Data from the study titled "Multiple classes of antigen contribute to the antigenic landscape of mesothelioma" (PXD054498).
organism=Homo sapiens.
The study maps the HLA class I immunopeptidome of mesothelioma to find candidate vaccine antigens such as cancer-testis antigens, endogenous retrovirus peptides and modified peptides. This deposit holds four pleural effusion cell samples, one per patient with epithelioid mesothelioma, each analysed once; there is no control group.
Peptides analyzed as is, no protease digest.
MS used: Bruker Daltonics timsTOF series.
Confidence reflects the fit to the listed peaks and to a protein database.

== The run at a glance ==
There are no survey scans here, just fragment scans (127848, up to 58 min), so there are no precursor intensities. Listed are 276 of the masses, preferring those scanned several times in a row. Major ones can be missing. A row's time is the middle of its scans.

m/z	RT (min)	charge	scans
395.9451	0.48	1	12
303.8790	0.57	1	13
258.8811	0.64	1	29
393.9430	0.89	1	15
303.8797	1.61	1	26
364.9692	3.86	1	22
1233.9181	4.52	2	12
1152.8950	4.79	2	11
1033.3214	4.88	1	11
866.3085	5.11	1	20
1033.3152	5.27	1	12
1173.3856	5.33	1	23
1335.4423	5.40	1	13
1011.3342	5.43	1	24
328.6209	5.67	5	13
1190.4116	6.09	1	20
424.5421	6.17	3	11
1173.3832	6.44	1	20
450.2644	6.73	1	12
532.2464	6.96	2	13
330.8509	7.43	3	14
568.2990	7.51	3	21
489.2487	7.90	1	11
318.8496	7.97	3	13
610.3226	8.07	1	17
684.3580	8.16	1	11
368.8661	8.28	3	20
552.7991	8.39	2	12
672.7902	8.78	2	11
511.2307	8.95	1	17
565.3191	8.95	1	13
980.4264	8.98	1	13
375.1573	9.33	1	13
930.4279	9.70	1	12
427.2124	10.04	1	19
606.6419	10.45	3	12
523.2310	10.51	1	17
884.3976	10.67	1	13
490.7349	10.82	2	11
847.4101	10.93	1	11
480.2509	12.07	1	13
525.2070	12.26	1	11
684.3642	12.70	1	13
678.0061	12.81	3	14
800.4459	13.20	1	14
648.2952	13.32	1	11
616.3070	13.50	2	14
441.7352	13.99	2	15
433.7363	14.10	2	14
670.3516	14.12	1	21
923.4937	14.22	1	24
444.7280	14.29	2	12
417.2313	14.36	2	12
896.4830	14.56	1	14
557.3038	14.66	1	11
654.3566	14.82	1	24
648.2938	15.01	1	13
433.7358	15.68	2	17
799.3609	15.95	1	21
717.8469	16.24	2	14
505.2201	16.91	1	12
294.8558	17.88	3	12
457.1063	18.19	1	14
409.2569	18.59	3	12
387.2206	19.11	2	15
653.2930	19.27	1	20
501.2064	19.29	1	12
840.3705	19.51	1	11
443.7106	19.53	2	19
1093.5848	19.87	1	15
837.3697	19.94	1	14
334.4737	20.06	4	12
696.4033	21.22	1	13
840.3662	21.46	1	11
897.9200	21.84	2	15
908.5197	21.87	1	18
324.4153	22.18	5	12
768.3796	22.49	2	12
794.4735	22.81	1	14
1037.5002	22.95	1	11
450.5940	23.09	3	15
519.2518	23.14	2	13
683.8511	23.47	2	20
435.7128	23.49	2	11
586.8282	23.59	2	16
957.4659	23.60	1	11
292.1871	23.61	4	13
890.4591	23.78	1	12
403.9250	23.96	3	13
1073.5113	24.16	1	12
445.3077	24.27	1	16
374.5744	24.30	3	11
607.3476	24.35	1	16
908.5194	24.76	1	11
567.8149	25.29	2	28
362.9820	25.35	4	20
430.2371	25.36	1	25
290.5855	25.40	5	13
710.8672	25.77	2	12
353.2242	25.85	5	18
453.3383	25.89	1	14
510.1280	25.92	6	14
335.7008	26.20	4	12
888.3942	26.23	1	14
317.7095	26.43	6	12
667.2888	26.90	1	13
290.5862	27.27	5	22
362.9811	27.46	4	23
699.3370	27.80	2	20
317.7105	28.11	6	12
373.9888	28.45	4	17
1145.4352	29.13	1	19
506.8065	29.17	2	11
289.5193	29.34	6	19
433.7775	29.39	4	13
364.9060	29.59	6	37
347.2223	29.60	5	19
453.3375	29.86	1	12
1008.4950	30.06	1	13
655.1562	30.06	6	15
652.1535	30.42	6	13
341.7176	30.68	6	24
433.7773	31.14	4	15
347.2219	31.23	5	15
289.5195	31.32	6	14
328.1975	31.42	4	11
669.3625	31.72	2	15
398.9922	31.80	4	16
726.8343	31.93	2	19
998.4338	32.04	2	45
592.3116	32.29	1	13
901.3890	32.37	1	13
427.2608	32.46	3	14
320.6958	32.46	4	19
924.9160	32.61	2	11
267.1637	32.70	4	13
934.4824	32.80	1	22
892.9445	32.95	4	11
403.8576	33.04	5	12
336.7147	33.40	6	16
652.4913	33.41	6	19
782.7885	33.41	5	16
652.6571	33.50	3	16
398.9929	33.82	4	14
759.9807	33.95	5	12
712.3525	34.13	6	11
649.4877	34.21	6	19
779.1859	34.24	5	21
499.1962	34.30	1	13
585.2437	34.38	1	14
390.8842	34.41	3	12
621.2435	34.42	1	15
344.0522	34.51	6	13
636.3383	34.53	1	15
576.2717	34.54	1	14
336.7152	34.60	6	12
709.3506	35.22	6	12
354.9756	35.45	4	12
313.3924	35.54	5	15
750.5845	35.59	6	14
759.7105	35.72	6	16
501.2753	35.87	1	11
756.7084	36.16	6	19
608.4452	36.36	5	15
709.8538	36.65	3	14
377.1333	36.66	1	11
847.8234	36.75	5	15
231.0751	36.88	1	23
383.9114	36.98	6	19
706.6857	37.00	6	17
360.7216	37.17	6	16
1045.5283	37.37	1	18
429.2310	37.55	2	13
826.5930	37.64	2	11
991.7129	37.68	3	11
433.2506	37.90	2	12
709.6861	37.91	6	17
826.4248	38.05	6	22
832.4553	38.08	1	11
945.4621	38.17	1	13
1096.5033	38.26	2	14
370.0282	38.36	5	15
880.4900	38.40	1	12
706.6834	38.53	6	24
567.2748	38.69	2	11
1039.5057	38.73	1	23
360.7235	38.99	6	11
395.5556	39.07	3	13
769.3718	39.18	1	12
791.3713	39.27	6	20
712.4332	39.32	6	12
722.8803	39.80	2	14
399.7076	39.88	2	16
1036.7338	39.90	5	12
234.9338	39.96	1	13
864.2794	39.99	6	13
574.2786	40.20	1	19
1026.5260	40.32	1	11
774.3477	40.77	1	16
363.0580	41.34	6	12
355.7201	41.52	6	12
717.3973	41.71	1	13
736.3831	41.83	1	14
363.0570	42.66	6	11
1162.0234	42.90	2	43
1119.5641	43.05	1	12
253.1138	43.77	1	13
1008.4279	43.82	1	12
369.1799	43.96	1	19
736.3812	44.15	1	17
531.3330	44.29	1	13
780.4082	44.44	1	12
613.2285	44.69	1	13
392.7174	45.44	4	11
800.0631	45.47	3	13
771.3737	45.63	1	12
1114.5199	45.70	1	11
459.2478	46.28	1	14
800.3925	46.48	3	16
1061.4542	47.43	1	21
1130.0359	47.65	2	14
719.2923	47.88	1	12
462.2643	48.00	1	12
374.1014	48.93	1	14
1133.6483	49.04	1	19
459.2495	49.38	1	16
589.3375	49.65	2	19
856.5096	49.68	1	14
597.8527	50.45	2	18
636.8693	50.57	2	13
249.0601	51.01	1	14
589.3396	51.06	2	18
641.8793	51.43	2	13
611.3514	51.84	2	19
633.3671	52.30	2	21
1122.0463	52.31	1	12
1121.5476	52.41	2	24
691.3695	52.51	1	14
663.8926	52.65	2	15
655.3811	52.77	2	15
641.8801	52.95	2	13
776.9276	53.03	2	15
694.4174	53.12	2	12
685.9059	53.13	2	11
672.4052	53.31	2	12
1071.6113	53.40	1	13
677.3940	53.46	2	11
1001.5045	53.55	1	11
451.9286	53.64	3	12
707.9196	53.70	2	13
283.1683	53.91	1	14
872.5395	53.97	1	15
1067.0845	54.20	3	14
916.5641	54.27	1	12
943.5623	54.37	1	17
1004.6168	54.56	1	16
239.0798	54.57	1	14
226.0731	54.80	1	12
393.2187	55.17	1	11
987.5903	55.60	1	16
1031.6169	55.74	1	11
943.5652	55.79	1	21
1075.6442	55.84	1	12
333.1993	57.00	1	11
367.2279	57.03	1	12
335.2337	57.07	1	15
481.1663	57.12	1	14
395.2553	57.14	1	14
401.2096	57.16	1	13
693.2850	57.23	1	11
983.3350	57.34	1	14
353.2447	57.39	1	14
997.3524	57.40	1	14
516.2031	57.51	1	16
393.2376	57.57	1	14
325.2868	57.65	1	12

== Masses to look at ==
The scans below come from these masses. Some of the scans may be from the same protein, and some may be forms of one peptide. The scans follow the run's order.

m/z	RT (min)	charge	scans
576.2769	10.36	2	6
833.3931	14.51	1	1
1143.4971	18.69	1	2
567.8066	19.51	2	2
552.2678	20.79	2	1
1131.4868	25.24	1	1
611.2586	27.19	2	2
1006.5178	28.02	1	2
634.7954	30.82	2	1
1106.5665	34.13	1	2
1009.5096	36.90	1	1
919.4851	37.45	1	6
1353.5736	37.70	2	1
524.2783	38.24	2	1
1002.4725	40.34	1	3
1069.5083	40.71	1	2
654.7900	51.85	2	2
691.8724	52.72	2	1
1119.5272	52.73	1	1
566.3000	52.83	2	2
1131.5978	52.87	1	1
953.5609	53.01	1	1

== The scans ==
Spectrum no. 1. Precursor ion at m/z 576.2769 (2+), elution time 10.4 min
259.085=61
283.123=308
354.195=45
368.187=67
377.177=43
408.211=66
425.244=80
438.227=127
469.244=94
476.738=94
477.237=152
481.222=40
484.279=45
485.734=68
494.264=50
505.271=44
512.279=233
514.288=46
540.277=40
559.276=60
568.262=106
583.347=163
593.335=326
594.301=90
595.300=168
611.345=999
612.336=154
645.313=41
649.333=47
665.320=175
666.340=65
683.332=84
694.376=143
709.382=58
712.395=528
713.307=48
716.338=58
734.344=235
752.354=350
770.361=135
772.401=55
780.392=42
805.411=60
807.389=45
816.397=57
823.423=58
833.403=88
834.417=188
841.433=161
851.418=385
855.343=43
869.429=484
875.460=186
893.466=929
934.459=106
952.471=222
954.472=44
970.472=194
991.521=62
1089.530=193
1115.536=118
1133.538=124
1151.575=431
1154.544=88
Top hit: EEPKQASVTY
Confidence: almost certain
From: Syndecan-3 (SDC3, O75056)
Annotated peaks:
  283.123 y2 +TY
  469.244 y4 +SV
  540.277 y5 +A
  893.466 y8 +PKQ
  259.085 b2 +EE
  683.332 b6
  770.361 b7 +S
  869.429 b8 +V
  970.472 b9 +T
  485.734 b9^2+
  875.460 y8-H2O
  438.227 y8-H2O^2+
  594.301 b5-H2O
  665.320 b6-H2O
  752.354 b7-H2O
  377.177 b7-NH3^2+
  851.418 b8-H2O
  952.471 b9-H2O
  476.738 b9-H2O^2+
  477.237 b9-NH3^2+
  841.433 a8
  425.244 PKQA internal
  512.279 PKQAS internal
  611.345 PKQASV internal

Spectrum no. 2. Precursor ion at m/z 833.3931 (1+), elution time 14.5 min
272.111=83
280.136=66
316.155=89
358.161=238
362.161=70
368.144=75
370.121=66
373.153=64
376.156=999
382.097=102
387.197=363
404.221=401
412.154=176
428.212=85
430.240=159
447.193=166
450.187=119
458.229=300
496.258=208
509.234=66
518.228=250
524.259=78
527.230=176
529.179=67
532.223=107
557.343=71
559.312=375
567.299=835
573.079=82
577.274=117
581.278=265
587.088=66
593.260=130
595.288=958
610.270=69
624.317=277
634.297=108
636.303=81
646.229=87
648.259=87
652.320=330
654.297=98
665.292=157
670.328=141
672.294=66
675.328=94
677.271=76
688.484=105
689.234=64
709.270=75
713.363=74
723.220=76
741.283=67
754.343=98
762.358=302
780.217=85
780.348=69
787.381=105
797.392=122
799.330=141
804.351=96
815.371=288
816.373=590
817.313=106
Top hit: APFAAHGY
Confidence: almost certain
From: Proteasome subunit beta type-2 (PSMB2, P49721)
Annotated peaks:
  376.156 y3 +HGY
  447.193 y4 +A
  518.228 y5 +A
  665.292 y6 +F
  762.358 y7 +P
  316.155 b3 +APF
  387.197 b4 +A
  458.229 b5 +A
  595.288 b6 +H
  652.320 b7 +G
  577.274 b6-H2O
  634.297 b7-H2O
  430.240 a5
  567.299 a6
  624.317 a7
  815.371 prec-H2O
  816.373 prec-NH3
  280.136 AAH internal
  524.259 PFAAH internal
  581.278 PFAAHG internal

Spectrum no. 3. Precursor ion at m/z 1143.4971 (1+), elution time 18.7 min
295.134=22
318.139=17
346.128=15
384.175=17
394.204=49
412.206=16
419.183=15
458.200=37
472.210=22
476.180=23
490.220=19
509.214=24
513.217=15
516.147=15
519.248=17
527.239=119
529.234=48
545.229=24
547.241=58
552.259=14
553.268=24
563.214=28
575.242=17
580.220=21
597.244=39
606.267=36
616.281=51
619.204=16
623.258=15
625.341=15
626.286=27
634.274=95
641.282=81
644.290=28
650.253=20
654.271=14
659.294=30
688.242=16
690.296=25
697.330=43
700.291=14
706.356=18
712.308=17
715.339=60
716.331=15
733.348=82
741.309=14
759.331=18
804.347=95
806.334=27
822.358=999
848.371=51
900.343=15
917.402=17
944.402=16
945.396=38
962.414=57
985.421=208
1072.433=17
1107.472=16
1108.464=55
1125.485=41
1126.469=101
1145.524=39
Top hit: ASYPGASVDNY
Confidence: almost certain
From: Putative synaptogyrin-2 like protein (A8MWL6) (or a close relative)
Annotated peaks:
  597.244 y5
  822.358 y8 +PGA
  985.421 y9 +Y
  1072.433 y10 +S
  419.183 b4
  547.241 b6 +GA
  634.274 b7 +S
  733.348 b8 +V
  848.371 b9 +D
  962.414 b10 +N
  580.220 y5-NH3
  650.253 y6-H2O
  804.347 y8-H2O
  458.200 b5-H2O
  529.234 b6-H2O
  616.281 b7-H2O
  715.339 b8-H2O
  944.402 b10-H2O
  945.396 b10-NH3
  519.248 a6
  1125.485 prec-H2O
  1126.469 prec-NH3
  318.139 YPG internal
  527.239 PGASVD internal
  716.331 b8-H2O isotope

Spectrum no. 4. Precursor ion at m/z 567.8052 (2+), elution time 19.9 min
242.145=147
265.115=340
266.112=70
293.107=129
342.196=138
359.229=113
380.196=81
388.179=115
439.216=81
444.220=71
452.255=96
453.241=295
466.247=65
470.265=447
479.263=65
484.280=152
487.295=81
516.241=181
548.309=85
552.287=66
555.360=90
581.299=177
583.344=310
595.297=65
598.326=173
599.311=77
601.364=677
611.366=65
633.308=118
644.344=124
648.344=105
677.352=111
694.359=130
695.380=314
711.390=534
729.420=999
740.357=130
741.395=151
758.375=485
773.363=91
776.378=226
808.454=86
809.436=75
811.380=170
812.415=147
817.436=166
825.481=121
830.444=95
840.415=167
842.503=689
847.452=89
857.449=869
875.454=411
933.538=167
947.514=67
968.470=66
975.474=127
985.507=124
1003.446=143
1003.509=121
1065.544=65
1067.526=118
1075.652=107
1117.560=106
Top hit: EYIQKNVQL
Confidence: almost certain
From: Proteasome subunit beta type-2 (PSMB2, P49721)
Annotated peaks:
  359.229 y3 +VQL
  601.364 y5 +KN
  729.420 y6 +Q
  842.503 y7 +I
  293.107 b2 +EY
  776.378 b6
  875.454 b7 +V
  1003.509 b8 +Q
  242.145 y2-H2O
  342.196 y3-NH3
  825.481 y7-NH3
  388.179 b3-H2O
  516.241 b4-H2O
  644.344 b5-H2O
  758.375 b6-H2O
  857.449 b7-H2O
  985.507 b8-H2O
  265.115 a2
  847.452 a7
  470.265 QKNV internal
  484.280 IQKN internal

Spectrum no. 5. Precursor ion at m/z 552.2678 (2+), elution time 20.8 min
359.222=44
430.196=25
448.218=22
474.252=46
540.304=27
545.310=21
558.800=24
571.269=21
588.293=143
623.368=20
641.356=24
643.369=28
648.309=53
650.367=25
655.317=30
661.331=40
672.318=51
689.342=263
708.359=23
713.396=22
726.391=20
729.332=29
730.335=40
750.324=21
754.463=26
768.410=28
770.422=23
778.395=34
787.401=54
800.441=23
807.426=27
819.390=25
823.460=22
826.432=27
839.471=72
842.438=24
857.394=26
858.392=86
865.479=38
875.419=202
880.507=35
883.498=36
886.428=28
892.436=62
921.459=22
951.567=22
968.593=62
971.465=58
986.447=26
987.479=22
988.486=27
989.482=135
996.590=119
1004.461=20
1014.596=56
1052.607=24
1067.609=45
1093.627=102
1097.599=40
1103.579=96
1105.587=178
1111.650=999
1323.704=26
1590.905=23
Top hit: no confident match

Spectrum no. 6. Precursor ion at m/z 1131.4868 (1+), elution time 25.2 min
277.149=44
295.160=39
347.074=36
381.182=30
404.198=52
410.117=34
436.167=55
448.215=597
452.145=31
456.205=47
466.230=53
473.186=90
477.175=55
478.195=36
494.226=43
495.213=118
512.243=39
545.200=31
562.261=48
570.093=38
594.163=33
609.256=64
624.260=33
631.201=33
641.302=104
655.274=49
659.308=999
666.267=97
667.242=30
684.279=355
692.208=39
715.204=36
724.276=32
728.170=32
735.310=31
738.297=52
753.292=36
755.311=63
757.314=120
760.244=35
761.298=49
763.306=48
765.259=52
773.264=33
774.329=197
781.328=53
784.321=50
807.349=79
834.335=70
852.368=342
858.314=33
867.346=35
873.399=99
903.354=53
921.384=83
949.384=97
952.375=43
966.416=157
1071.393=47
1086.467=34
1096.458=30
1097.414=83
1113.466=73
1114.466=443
Top hit: EEVDPNPANF
Confidence: almost certain
From: AP-2 complex subunit alpha-2 (AP2A2, O94973)
Annotated peaks:
  448.215 y4
  562.261 y5 +N
  659.308 y6 +P
  774.329 y7 +D
  873.399 y8 +V
  473.186 b4
  684.279 b6 +PN
  781.328 b7 +P
  852.368 b8 +A
  966.416 b9 +N
  757.314 y7-NH3
  666.267 b6-H2O
  667.242 b6-NH3
  763.306 b7-H2O
  949.384 b9-NH3
  1113.466 prec-H2O
  1114.466 prec-NH3
  494.226 PNPAN internal

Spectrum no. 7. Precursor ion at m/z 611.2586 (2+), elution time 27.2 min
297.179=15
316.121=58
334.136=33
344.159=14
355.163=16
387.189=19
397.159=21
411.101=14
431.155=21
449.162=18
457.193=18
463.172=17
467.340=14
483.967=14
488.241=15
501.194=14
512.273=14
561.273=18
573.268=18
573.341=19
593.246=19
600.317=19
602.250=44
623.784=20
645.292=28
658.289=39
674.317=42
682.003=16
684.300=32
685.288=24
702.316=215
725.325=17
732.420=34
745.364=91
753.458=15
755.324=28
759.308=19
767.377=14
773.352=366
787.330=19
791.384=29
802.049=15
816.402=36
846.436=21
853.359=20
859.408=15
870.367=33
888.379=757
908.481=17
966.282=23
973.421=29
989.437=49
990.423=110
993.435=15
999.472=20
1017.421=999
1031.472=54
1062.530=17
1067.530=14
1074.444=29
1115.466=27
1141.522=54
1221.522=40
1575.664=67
Top hit: TEREWADEW
Confidence: almost certain
From: Protein CBFA2T2 (CBFA2T2, O43439)
Annotated peaks:
  334.136 y2 +EW
  449.162 y3 +D
  702.316 b5
  773.352 b6 +A
  888.379 b7 +D
  1017.421 b8 +E
  431.155 y3-H2O
  684.300 b5-H2O
  685.288 b5-NH3
  870.367 b7-H2O
  674.317 a5
  745.364 a6
  989.437 a8
  602.250 prec-H2O^2+
  1221.522 prec

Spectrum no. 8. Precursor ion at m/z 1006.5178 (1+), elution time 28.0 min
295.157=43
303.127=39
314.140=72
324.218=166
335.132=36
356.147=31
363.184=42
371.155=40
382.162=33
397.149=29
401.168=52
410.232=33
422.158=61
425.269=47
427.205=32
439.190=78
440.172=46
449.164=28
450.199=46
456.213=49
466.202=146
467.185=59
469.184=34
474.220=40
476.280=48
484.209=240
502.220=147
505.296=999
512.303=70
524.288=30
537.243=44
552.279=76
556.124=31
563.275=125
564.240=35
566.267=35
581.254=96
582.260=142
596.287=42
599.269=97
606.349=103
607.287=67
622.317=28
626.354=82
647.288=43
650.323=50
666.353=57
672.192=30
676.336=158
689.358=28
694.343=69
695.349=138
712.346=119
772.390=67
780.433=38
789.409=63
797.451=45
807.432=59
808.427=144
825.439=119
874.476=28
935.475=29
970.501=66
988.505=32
Top hit: AQNSTPILY
Confidence: almost certain
From: Schlafen family member 11 (SLFN11, Q7Z7L1) (or a close relative)
Annotated peaks:
  295.157 y2 +LY
  505.296 y4 +PI
  606.349 y5 +T
  807.432 y7 +NS
  935.475 y8 +Q
  314.140 b3 +AQN
  401.168 b4 +S
  502.220 b5 +T
  599.269 b6 +P
  712.346 b7 +I
  825.439 b8 +L
  789.409 y7-H2O
  484.209 b5-H2O
  581.254 b6-H2O
  582.260 b6-NH3
  694.343 b7-H2O
  695.349 b7-NH3
  808.427 b8-NH3
  474.220 a5
  797.451 a8
  988.505 prec-H2O
  303.127 NST internal
  425.269 TPIL internal

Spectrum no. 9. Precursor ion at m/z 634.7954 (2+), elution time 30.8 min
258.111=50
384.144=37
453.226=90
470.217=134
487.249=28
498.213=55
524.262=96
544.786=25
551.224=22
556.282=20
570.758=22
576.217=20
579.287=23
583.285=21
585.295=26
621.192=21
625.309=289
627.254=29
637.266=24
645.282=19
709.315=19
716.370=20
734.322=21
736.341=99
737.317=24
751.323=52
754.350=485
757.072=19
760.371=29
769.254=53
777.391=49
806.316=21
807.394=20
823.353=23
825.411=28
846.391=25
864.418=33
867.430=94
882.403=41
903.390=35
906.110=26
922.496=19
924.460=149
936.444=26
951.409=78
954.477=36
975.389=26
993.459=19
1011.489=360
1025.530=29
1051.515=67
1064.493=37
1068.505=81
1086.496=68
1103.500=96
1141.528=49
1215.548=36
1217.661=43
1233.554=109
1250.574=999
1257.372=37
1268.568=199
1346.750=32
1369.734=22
Top hit: QESGIETAMRF
Confidence: almost certain
From: Syndecan-3 (SDC3, O75056)
Annotated peaks:
  453.226 y3 +MRF
  524.262 y4 +A
  625.309 y5 +T
  754.350 y6 +E
  867.430 y7 +I
  924.460 y8 +G
  1011.489 y9 +S
  570.758 y10^2+ +E
  258.111 b2 +QE
  1103.500 b10
  736.341 y6-H2O
  737.317 y6-NH3
  993.459 y9-H2O
  384.144 b4-H2O
  498.213 b5-NH3
  627.254 b6-NH3
  1086.496 b10-NH3

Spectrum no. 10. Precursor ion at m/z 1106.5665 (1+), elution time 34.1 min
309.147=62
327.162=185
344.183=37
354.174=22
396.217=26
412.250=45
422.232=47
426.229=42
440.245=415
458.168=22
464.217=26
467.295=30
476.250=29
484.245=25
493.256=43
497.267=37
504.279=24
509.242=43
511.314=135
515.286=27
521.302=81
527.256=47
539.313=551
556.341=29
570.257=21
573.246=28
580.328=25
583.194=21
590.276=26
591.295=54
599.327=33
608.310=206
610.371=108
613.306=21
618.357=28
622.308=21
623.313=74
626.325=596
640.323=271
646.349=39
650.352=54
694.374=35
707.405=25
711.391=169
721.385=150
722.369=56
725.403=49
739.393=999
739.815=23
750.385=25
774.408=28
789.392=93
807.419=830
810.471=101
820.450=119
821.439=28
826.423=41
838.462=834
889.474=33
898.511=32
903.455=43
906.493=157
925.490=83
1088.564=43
Top hit: AEVPTQLVSY
Confidence: almost certain
From: Copine-1 (CPNE1, Q99829)
Annotated peaks:
  807.419 y7
  906.493 y8 +V
  739.393 b7
  838.462 b8 +V
  925.490 b9 +S
  721.385 b7-H2O
  722.369 b7-NH3
  820.450 b8-H2O
  821.439 b8-NH3
  711.391 a7
  810.471 a8
  1088.564 prec-H2O
  327.162 PTQ internal
  426.229 VPTQ internal
  440.245 PTQL internal
  539.313 PTQLV internal

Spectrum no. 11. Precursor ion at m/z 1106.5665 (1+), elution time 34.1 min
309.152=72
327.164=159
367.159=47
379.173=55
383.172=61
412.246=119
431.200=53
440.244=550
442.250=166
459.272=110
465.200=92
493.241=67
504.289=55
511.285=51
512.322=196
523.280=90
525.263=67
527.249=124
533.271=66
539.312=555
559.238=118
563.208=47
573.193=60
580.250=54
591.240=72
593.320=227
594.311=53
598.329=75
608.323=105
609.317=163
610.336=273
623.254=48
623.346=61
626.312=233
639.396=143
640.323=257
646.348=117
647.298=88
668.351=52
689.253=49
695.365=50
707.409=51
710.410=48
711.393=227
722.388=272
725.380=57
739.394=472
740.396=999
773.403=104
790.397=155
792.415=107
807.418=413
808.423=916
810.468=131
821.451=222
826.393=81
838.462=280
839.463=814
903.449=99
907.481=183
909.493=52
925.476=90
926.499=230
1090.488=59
Same precursor as scan 10 and at about the same time. Recurring here: that scan's b7, b8 and y7.
Top hit: AEVPTQLVSY
Confidence: almost certain
From: Copine-1 (CPNE1, Q99829)
Annotated peaks:
  609.317 y5
  807.418 y7 +PT
  626.312 b6
  739.394 b7 +L
  838.462 b8 +V
  790.397 y7-NH3
  907.481 b9-H2O
  711.393 a7
  810.468 a8
  309.152 PTQ-H2O internal
  327.164 PTQ internal
  440.244 PTQL internal
  539.312 PTQLV internal

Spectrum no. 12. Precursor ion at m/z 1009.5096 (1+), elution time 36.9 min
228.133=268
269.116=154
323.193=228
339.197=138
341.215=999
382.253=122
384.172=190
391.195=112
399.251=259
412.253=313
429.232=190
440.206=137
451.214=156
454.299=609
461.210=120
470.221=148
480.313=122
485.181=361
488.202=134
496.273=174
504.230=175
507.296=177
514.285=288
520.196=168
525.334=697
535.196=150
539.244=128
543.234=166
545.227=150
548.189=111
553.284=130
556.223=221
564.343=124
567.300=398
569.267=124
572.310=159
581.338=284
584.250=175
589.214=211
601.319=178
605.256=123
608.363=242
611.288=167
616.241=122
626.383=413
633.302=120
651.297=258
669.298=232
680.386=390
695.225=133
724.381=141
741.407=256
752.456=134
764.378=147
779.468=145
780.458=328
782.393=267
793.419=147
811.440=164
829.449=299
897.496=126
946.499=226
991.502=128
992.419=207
Top hit: NILLATDSY
Confidence: almost certain
From: Nicotinamide phosphoribosyltransferase (NAMPT, P43490)
Annotated peaks:
  269.116 y2 +SY
  485.181 y4 +TD
  556.223 y5 +A
  669.298 y6 +L
  782.393 y7 +L
  228.133 b2 +NI
  341.215 b3 +L
  454.299 b4 +L
  525.334 b5 +A
  626.383 b6 +T
  741.407 b7 +D
  651.297 y6-H2O
  764.378 y7-H2O
  608.363 b6-H2O
  724.381 b7-NH3
  991.502 prec-H2O
  399.251 LLAT internal

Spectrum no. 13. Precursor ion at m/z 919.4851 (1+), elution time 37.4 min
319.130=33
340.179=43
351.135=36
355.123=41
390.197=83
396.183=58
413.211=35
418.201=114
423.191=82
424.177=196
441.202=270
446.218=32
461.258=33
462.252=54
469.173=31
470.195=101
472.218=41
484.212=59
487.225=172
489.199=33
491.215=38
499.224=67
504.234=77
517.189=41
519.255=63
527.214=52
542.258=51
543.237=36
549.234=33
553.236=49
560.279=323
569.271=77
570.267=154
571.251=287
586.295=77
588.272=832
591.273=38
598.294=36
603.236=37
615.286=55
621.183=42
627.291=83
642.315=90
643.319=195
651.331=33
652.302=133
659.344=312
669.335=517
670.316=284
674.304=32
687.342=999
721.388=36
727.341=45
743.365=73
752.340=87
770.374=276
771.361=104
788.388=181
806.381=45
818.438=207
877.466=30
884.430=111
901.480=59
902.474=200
Top hit: TPAGNFVTL
Confidence: almost certain
From: Nicotinamide phosphoribosyltransferase (NAMPT, P43490)
Annotated peaks:
  721.388 y7
  818.438 y8 +P
  441.202 b5
  588.272 b6 +F
  687.342 b7 +V
  788.388 b8 +T
  423.191 b5-H2O
  424.177 b5-NH3
  570.267 b6-H2O
  571.251 b6-NH3
  669.335 b7-H2O
  670.316 b7-NH3
  770.374 b8-H2O
  771.361 b8-NH3
  413.211 a5
  560.279 a6
  659.344 a7
  901.480 prec-H2O
  902.474 prec-NH3
  418.201 GNFV internal
  487.225 PAGNF internal
  586.295 PAGNFV internal

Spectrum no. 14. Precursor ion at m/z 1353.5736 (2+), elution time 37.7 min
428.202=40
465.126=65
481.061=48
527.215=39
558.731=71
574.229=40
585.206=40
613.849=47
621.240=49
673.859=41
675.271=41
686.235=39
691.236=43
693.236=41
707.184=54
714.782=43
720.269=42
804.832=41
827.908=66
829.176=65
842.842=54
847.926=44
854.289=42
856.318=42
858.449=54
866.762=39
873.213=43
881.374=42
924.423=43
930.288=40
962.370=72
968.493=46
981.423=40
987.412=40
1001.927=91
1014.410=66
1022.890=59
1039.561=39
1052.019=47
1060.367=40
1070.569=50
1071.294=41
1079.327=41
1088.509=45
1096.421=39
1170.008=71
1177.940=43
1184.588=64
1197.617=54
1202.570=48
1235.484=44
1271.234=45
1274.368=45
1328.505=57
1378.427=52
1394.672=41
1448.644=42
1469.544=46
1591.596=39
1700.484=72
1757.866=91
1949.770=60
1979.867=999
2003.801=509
Top hit: none found

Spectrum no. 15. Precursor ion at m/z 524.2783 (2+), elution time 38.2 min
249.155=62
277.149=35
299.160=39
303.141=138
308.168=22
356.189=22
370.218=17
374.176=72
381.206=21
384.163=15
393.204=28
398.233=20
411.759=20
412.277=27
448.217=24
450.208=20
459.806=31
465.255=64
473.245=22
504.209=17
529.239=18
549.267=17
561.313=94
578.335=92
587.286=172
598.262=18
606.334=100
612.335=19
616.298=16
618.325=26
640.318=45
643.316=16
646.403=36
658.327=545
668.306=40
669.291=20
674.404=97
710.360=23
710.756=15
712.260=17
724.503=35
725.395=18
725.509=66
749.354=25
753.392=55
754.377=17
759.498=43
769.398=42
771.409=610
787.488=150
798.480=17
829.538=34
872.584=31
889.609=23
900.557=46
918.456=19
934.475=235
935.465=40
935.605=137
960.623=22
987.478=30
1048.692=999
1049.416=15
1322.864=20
Top hit: LYIANVAHF
Confidence: almost certain
From: Glucose-6-phosphate exchanger SLC37A2 (SLC37A2, Q8TED4)
Annotated peaks:
  303.141 y2 +HF
  374.176 y3 +A
  473.245 y4 +V
  587.286 y5 +N
  658.327 y6 +A
  771.409 y7 +I
  934.475 y8 +Y
  277.149 b2 +LY
  754.377 y7-NH3
  249.155 a2
  308.168 VAH internal
  356.189 ANVA internal
  398.233 IANV internal
  935.465 y8 isotope

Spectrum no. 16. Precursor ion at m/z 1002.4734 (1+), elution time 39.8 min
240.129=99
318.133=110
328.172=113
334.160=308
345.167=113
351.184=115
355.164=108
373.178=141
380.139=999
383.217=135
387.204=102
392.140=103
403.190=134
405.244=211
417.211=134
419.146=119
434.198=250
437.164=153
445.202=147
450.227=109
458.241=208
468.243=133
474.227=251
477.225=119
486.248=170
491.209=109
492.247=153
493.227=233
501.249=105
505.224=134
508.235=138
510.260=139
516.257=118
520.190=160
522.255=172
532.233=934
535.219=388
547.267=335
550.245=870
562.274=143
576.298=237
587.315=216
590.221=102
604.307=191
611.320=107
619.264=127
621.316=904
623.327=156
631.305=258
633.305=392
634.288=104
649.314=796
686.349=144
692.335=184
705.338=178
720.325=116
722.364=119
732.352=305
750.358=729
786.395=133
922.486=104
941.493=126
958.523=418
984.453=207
Top hit: SEYLGVTSF
Confidence: almost certain
From: PHD finger protein 10 (PHF10, Q8WUB8)
Annotated peaks:
  510.260 y5
  623.327 y6 +L
  786.395 y7 +Y
  380.139 b3 +SEY
  493.227 b4 +L
  550.245 b5 +G
  649.314 b6 +V
  750.358 b7 +T
  492.247 y5-H2O
  532.233 b5-H2O
  631.305 b6-H2O
  732.352 b7-H2O
  522.255 a5
  621.316 a6
  722.364 a7
  984.453 prec-H2O

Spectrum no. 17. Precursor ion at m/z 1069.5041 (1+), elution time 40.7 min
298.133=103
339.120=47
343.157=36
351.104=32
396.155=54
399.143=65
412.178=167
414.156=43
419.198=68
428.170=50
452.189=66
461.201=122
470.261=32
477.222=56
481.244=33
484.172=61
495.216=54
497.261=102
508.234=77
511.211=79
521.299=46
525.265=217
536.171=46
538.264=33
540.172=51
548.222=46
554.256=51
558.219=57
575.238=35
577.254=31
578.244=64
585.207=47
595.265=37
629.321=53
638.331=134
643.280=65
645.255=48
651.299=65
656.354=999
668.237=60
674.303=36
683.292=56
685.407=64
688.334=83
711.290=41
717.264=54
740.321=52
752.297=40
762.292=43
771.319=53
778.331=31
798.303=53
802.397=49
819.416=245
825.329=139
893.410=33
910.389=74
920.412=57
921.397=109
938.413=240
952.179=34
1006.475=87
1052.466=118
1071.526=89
Top hit: SYYPAENLI
Confidence: almost certain
From: PHD finger protein 10 (PHF10, Q8WUB8)
Annotated peaks:
  656.354 y6
  819.416 y7 +Y
  414.156 b3 +SYY
  511.211 b4 +P
  711.290 b6 +AE
  825.329 b7 +N
  938.413 b8 +L
  470.261 y4-H2O
  802.397 y7-NH3
  920.412 b8-H2O
  921.397 b8-NH3
  683.292 a6
  298.133 PAE internal
  412.178 PAEN internal
  461.201 YPAE internal
  495.216 YYPA internal
  525.265 PAENL internal

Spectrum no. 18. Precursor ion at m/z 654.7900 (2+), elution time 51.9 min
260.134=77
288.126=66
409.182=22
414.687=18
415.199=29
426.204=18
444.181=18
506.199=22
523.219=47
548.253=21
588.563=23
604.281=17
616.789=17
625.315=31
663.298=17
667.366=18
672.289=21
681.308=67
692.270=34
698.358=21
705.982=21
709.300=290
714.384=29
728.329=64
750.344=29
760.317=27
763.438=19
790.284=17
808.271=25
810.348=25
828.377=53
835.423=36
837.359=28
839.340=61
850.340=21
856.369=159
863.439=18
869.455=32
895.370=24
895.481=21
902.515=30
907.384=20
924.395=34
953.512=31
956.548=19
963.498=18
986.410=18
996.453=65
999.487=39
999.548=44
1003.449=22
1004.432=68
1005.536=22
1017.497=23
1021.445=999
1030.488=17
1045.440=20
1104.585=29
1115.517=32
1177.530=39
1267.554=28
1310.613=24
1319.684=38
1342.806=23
Top hit: TWPSSHNWFF
Confidence: almost certain
From: Protein CREG1 (CREG1, O75629)
Annotated peaks:
  750.344 y5
  837.359 y6 +S
  924.395 y7 +S
  1021.445 y8 +P
  604.281 y9^2+ +W
  288.126 b2 +TW
  810.348 b7
  996.453 b8 +W
  907.384 y7-NH3
  1003.449 y8-H2O
  1004.432 y8-NH3
  260.134 a2
  409.182 PSSH internal
  523.219 PSSHN internal
  709.300 PSSHNW internal

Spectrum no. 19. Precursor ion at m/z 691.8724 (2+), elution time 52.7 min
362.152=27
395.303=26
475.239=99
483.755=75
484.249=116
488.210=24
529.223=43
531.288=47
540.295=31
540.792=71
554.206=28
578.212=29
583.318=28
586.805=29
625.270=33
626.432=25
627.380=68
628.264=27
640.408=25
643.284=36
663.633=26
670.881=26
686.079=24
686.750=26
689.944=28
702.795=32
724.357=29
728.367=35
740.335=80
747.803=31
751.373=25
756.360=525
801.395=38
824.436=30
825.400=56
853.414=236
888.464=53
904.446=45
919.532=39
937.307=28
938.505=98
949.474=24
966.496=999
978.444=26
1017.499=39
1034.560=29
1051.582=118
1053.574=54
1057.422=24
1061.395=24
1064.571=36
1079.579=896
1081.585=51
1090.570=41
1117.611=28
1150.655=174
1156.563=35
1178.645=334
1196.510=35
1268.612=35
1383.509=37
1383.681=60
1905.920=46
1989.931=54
Top hit: NERENLPLIVW
Confidence: almost certain
From: Dolichol-phosphate mannosyltransferase subunit 1 (DPM1, O60762)
Annotated peaks:
  627.380 y5
  643.284 b5
  756.360 b6 +L
  853.414 b7 +P
  966.496 b8 +L
  483.755 b8^2+
  1079.579 b9 +I
  540.295 b9^2+
  1178.645 b10 +V
  625.270 b5-H2O
  949.474 b8-NH3
  475.239 b8-NH3^2+
  531.288 b9-H2O^2+
  728.367 a6
  938.505 a8
  1051.582 a9
  1150.655 a10

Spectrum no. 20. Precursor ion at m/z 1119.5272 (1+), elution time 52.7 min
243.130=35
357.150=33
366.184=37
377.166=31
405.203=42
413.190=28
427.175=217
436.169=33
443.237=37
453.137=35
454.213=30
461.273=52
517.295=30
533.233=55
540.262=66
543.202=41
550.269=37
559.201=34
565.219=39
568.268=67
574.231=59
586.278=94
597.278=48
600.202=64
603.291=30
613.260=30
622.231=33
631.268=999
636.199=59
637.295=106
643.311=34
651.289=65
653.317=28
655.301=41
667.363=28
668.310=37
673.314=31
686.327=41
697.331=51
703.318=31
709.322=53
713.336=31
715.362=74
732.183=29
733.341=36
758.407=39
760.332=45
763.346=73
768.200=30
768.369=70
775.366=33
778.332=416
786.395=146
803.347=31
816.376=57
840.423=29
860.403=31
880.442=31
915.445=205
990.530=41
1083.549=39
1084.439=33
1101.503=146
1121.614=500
Top hit: LEVFPEAEW
Confidence: almost certain
From: Schlafen family member 11 (SLFN11, Q7Z7L1)
Annotated peaks:
  631.268 y5
  778.332 y6 +F
  243.130 b2 +LE
  715.362 b6
  786.395 b7 +A
  915.445 b8 +E
  613.260 y5-H2O
  760.332 y6-H2O
  758.407 a7
  1101.503 prec-H2O
  427.175 PEAE internal

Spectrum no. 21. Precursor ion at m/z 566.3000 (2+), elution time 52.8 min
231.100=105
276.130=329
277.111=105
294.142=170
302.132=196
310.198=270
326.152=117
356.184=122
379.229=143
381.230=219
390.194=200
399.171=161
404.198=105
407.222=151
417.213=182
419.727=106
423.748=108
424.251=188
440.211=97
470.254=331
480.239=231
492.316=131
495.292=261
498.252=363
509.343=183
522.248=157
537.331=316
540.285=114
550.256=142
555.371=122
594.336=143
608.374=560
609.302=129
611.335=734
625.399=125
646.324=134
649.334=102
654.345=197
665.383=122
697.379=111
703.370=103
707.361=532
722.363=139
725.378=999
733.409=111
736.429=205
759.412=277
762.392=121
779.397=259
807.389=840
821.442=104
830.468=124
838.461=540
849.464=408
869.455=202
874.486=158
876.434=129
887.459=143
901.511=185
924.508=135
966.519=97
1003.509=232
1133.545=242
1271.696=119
Top hit: TEAPVLNIQF
Confidence: almost certain
From: AP-2 complex subunit alpha-2 (AP2A2, O94973)
Annotated peaks:
  294.142 y2 +QF
  407.222 y3 +I
  830.468 y7
  901.511 y8 +A
  302.132 b3 +TEA
  498.252 b5 +PV
  611.335 b6 +L
  725.378 b7 +N
  838.461 b8 +I
  966.519 b9 +Q
  276.130 y2-H2O
  480.239 b5-H2O
  707.361 b7-H2O
  821.442 b8-NH3
  470.254 a5
  697.379 a7
  356.184 NIQ internal
  424.251 PVLN internal
  537.331 PVLNI internal
  665.383 PVLNIQ internal

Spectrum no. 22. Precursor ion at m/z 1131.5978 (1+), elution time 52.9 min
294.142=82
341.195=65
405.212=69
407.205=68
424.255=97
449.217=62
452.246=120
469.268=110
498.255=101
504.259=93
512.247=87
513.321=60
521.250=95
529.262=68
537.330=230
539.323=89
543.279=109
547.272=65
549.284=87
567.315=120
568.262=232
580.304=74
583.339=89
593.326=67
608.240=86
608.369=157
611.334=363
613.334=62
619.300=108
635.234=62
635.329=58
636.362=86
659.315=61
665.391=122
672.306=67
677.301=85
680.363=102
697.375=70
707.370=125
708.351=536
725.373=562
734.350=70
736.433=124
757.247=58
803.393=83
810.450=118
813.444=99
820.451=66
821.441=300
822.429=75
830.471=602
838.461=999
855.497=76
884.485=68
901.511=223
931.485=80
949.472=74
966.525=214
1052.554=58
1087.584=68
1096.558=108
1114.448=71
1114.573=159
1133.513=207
Same neutral mass as scan 21, in a different charge state and at about the same time. Shared peaks include scan 21's b5, b6, b7, b8, b9, y2, y7 and y8.
Top hit: TEAPVLNIQF
Confidence: almost certain
From: AP-2 complex subunit alpha-2 (AP2A2, O94973)
Annotated peaks:
  294.142 y2 +QF
  830.471 y7
  901.511 y8 +A
  498.255 b5
  611.334 b6 +L
  725.373 b7 +N
  838.461 b8 +I
  966.525 b9 +Q
  813.444 y7-NH3
  884.485 y8-NH3
  593.326 b6-H2O
  707.370 b7-H2O
  708.351 b7-NH3
  820.451 b8-H2O
  821.441 b8-NH3
  583.339 a6
  697.375 a7
  1114.573 prec-NH3
  424.255 PVLN internal
  469.268 LNIQ internal
  537.330 PVLNI internal
  665.391 PVLNIQ internal

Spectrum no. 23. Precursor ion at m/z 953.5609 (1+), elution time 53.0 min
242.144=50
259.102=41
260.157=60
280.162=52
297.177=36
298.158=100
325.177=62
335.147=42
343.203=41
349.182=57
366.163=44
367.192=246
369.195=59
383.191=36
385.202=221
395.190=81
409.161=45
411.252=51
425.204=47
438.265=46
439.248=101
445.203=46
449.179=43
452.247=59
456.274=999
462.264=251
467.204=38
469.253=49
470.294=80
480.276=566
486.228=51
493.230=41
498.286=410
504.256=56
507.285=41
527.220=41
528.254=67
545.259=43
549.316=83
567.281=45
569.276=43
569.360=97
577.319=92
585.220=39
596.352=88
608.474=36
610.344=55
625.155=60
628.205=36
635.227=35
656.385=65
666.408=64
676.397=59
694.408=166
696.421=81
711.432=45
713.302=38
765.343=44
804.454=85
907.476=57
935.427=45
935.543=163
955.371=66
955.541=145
Top hit: SPISLPVQL
Confidence: almost certain
From: Modulator of macroautophagy TMEM150B (TMEM150B, A6NC51)
Annotated peaks:
  260.157 y2 +QL
  456.274 y4 +PV
  569.360 y5 +L
  656.385 y6 +S
  385.202 b4
  498.286 b5 +L
  694.408 b7 +PV
  242.144 y2-H2O
  438.265 y4-H2O
  439.248 y4-NH3
  367.192 b4-H2O
  480.276 b5-H2O
  577.319 b6-H2O
  676.397 b7-H2O
  804.454 b8-H2O
  470.294 a5
  666.408 a7
  935.543 prec-H2O
  325.177 PVQ internal
  411.252 PISL internal

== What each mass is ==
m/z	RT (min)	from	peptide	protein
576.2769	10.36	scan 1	EEPKQASVTY	SDC3
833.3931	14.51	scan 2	APFAAHGY	PSMB2
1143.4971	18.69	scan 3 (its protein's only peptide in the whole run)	ASYPGASVDNY	Putative synaptogyrin-2 like protein (A8MWL6) (or a close relative) (rests on one peptide)
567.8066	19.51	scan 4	EYIQKNVQL	PSMB2
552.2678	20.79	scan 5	unknown	-
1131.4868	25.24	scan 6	EEVDPNPANF	AP2A2
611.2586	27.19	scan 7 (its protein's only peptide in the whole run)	TEREWADEW	CBFA2T2 (rests on one peptide)
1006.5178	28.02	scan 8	AQNSTPILY	SLFN11 (or a close relative)
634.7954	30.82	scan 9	QESGIETAMRF	SDC3
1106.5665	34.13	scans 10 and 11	AEVPTQLVSY	CPNE1
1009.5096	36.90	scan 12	NILLATDSY	NAMPT
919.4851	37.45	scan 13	TPAGNFVTL	NAMPT
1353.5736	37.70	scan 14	unknown	-
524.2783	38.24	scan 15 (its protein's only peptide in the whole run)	LYIANVAHF	SLC37A2 (rests on one peptide)
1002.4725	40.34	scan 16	SEYLGVTSF	PHF10
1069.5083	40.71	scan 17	SYYPAENLI	PHF10
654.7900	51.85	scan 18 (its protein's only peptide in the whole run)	TWPSSHNWFF	CREG1 (rests on one peptide)
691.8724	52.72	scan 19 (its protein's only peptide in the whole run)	NERENLPLIVW	DPM1 (rests on one peptide)
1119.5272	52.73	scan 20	LEVFPEAEW	SLFN11
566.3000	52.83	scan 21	TEAPVLNIQF	AP2A2
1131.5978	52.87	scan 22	TEAPVLNIQF	AP2A2
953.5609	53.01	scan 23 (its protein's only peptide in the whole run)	SPISLPVQL	TMEM150B (rests on one peptide)

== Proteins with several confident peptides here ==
- Scans 1 and 9: 2 peptides of Syndecan-3 (SDC3, O75056). These scans cover residues 89-99 and 422-431 of its 442 residues.
- Scans 2 and 4: 2 peptides of Proteasome subunit beta type-2 (PSMB2, P49721). These scans cover residues 58-66 and 127-134 of its 201 residues.
- Scans 6, 21 and 22: 2 peptides of AP-2 complex subunit alpha-2 (AP2A2, O94973). These scans cover residues 797-806 and 879-888 of its 939 residues.
- Scans 8 and 20: 2 peptides of Schlafen family member 11 (SLFN11, Q7Z7L1). These scans cover residues 465-473 and 761-769 of its 901 residues. 1 of the peptides could also come from a close relative.
- Scans 12 and 13: 2 peptides of Nicotinamide phosphoribosyltransferase (NAMPT, P43490). These scans cover residues 10-18 and 435-443 of its 491 residues.
- Scans 16 and 17: 2 peptides of PHD finger protein 10 (PHF10, Q8WUB8). These scans cover residues 67-75 and 95-103 of its 498 residues.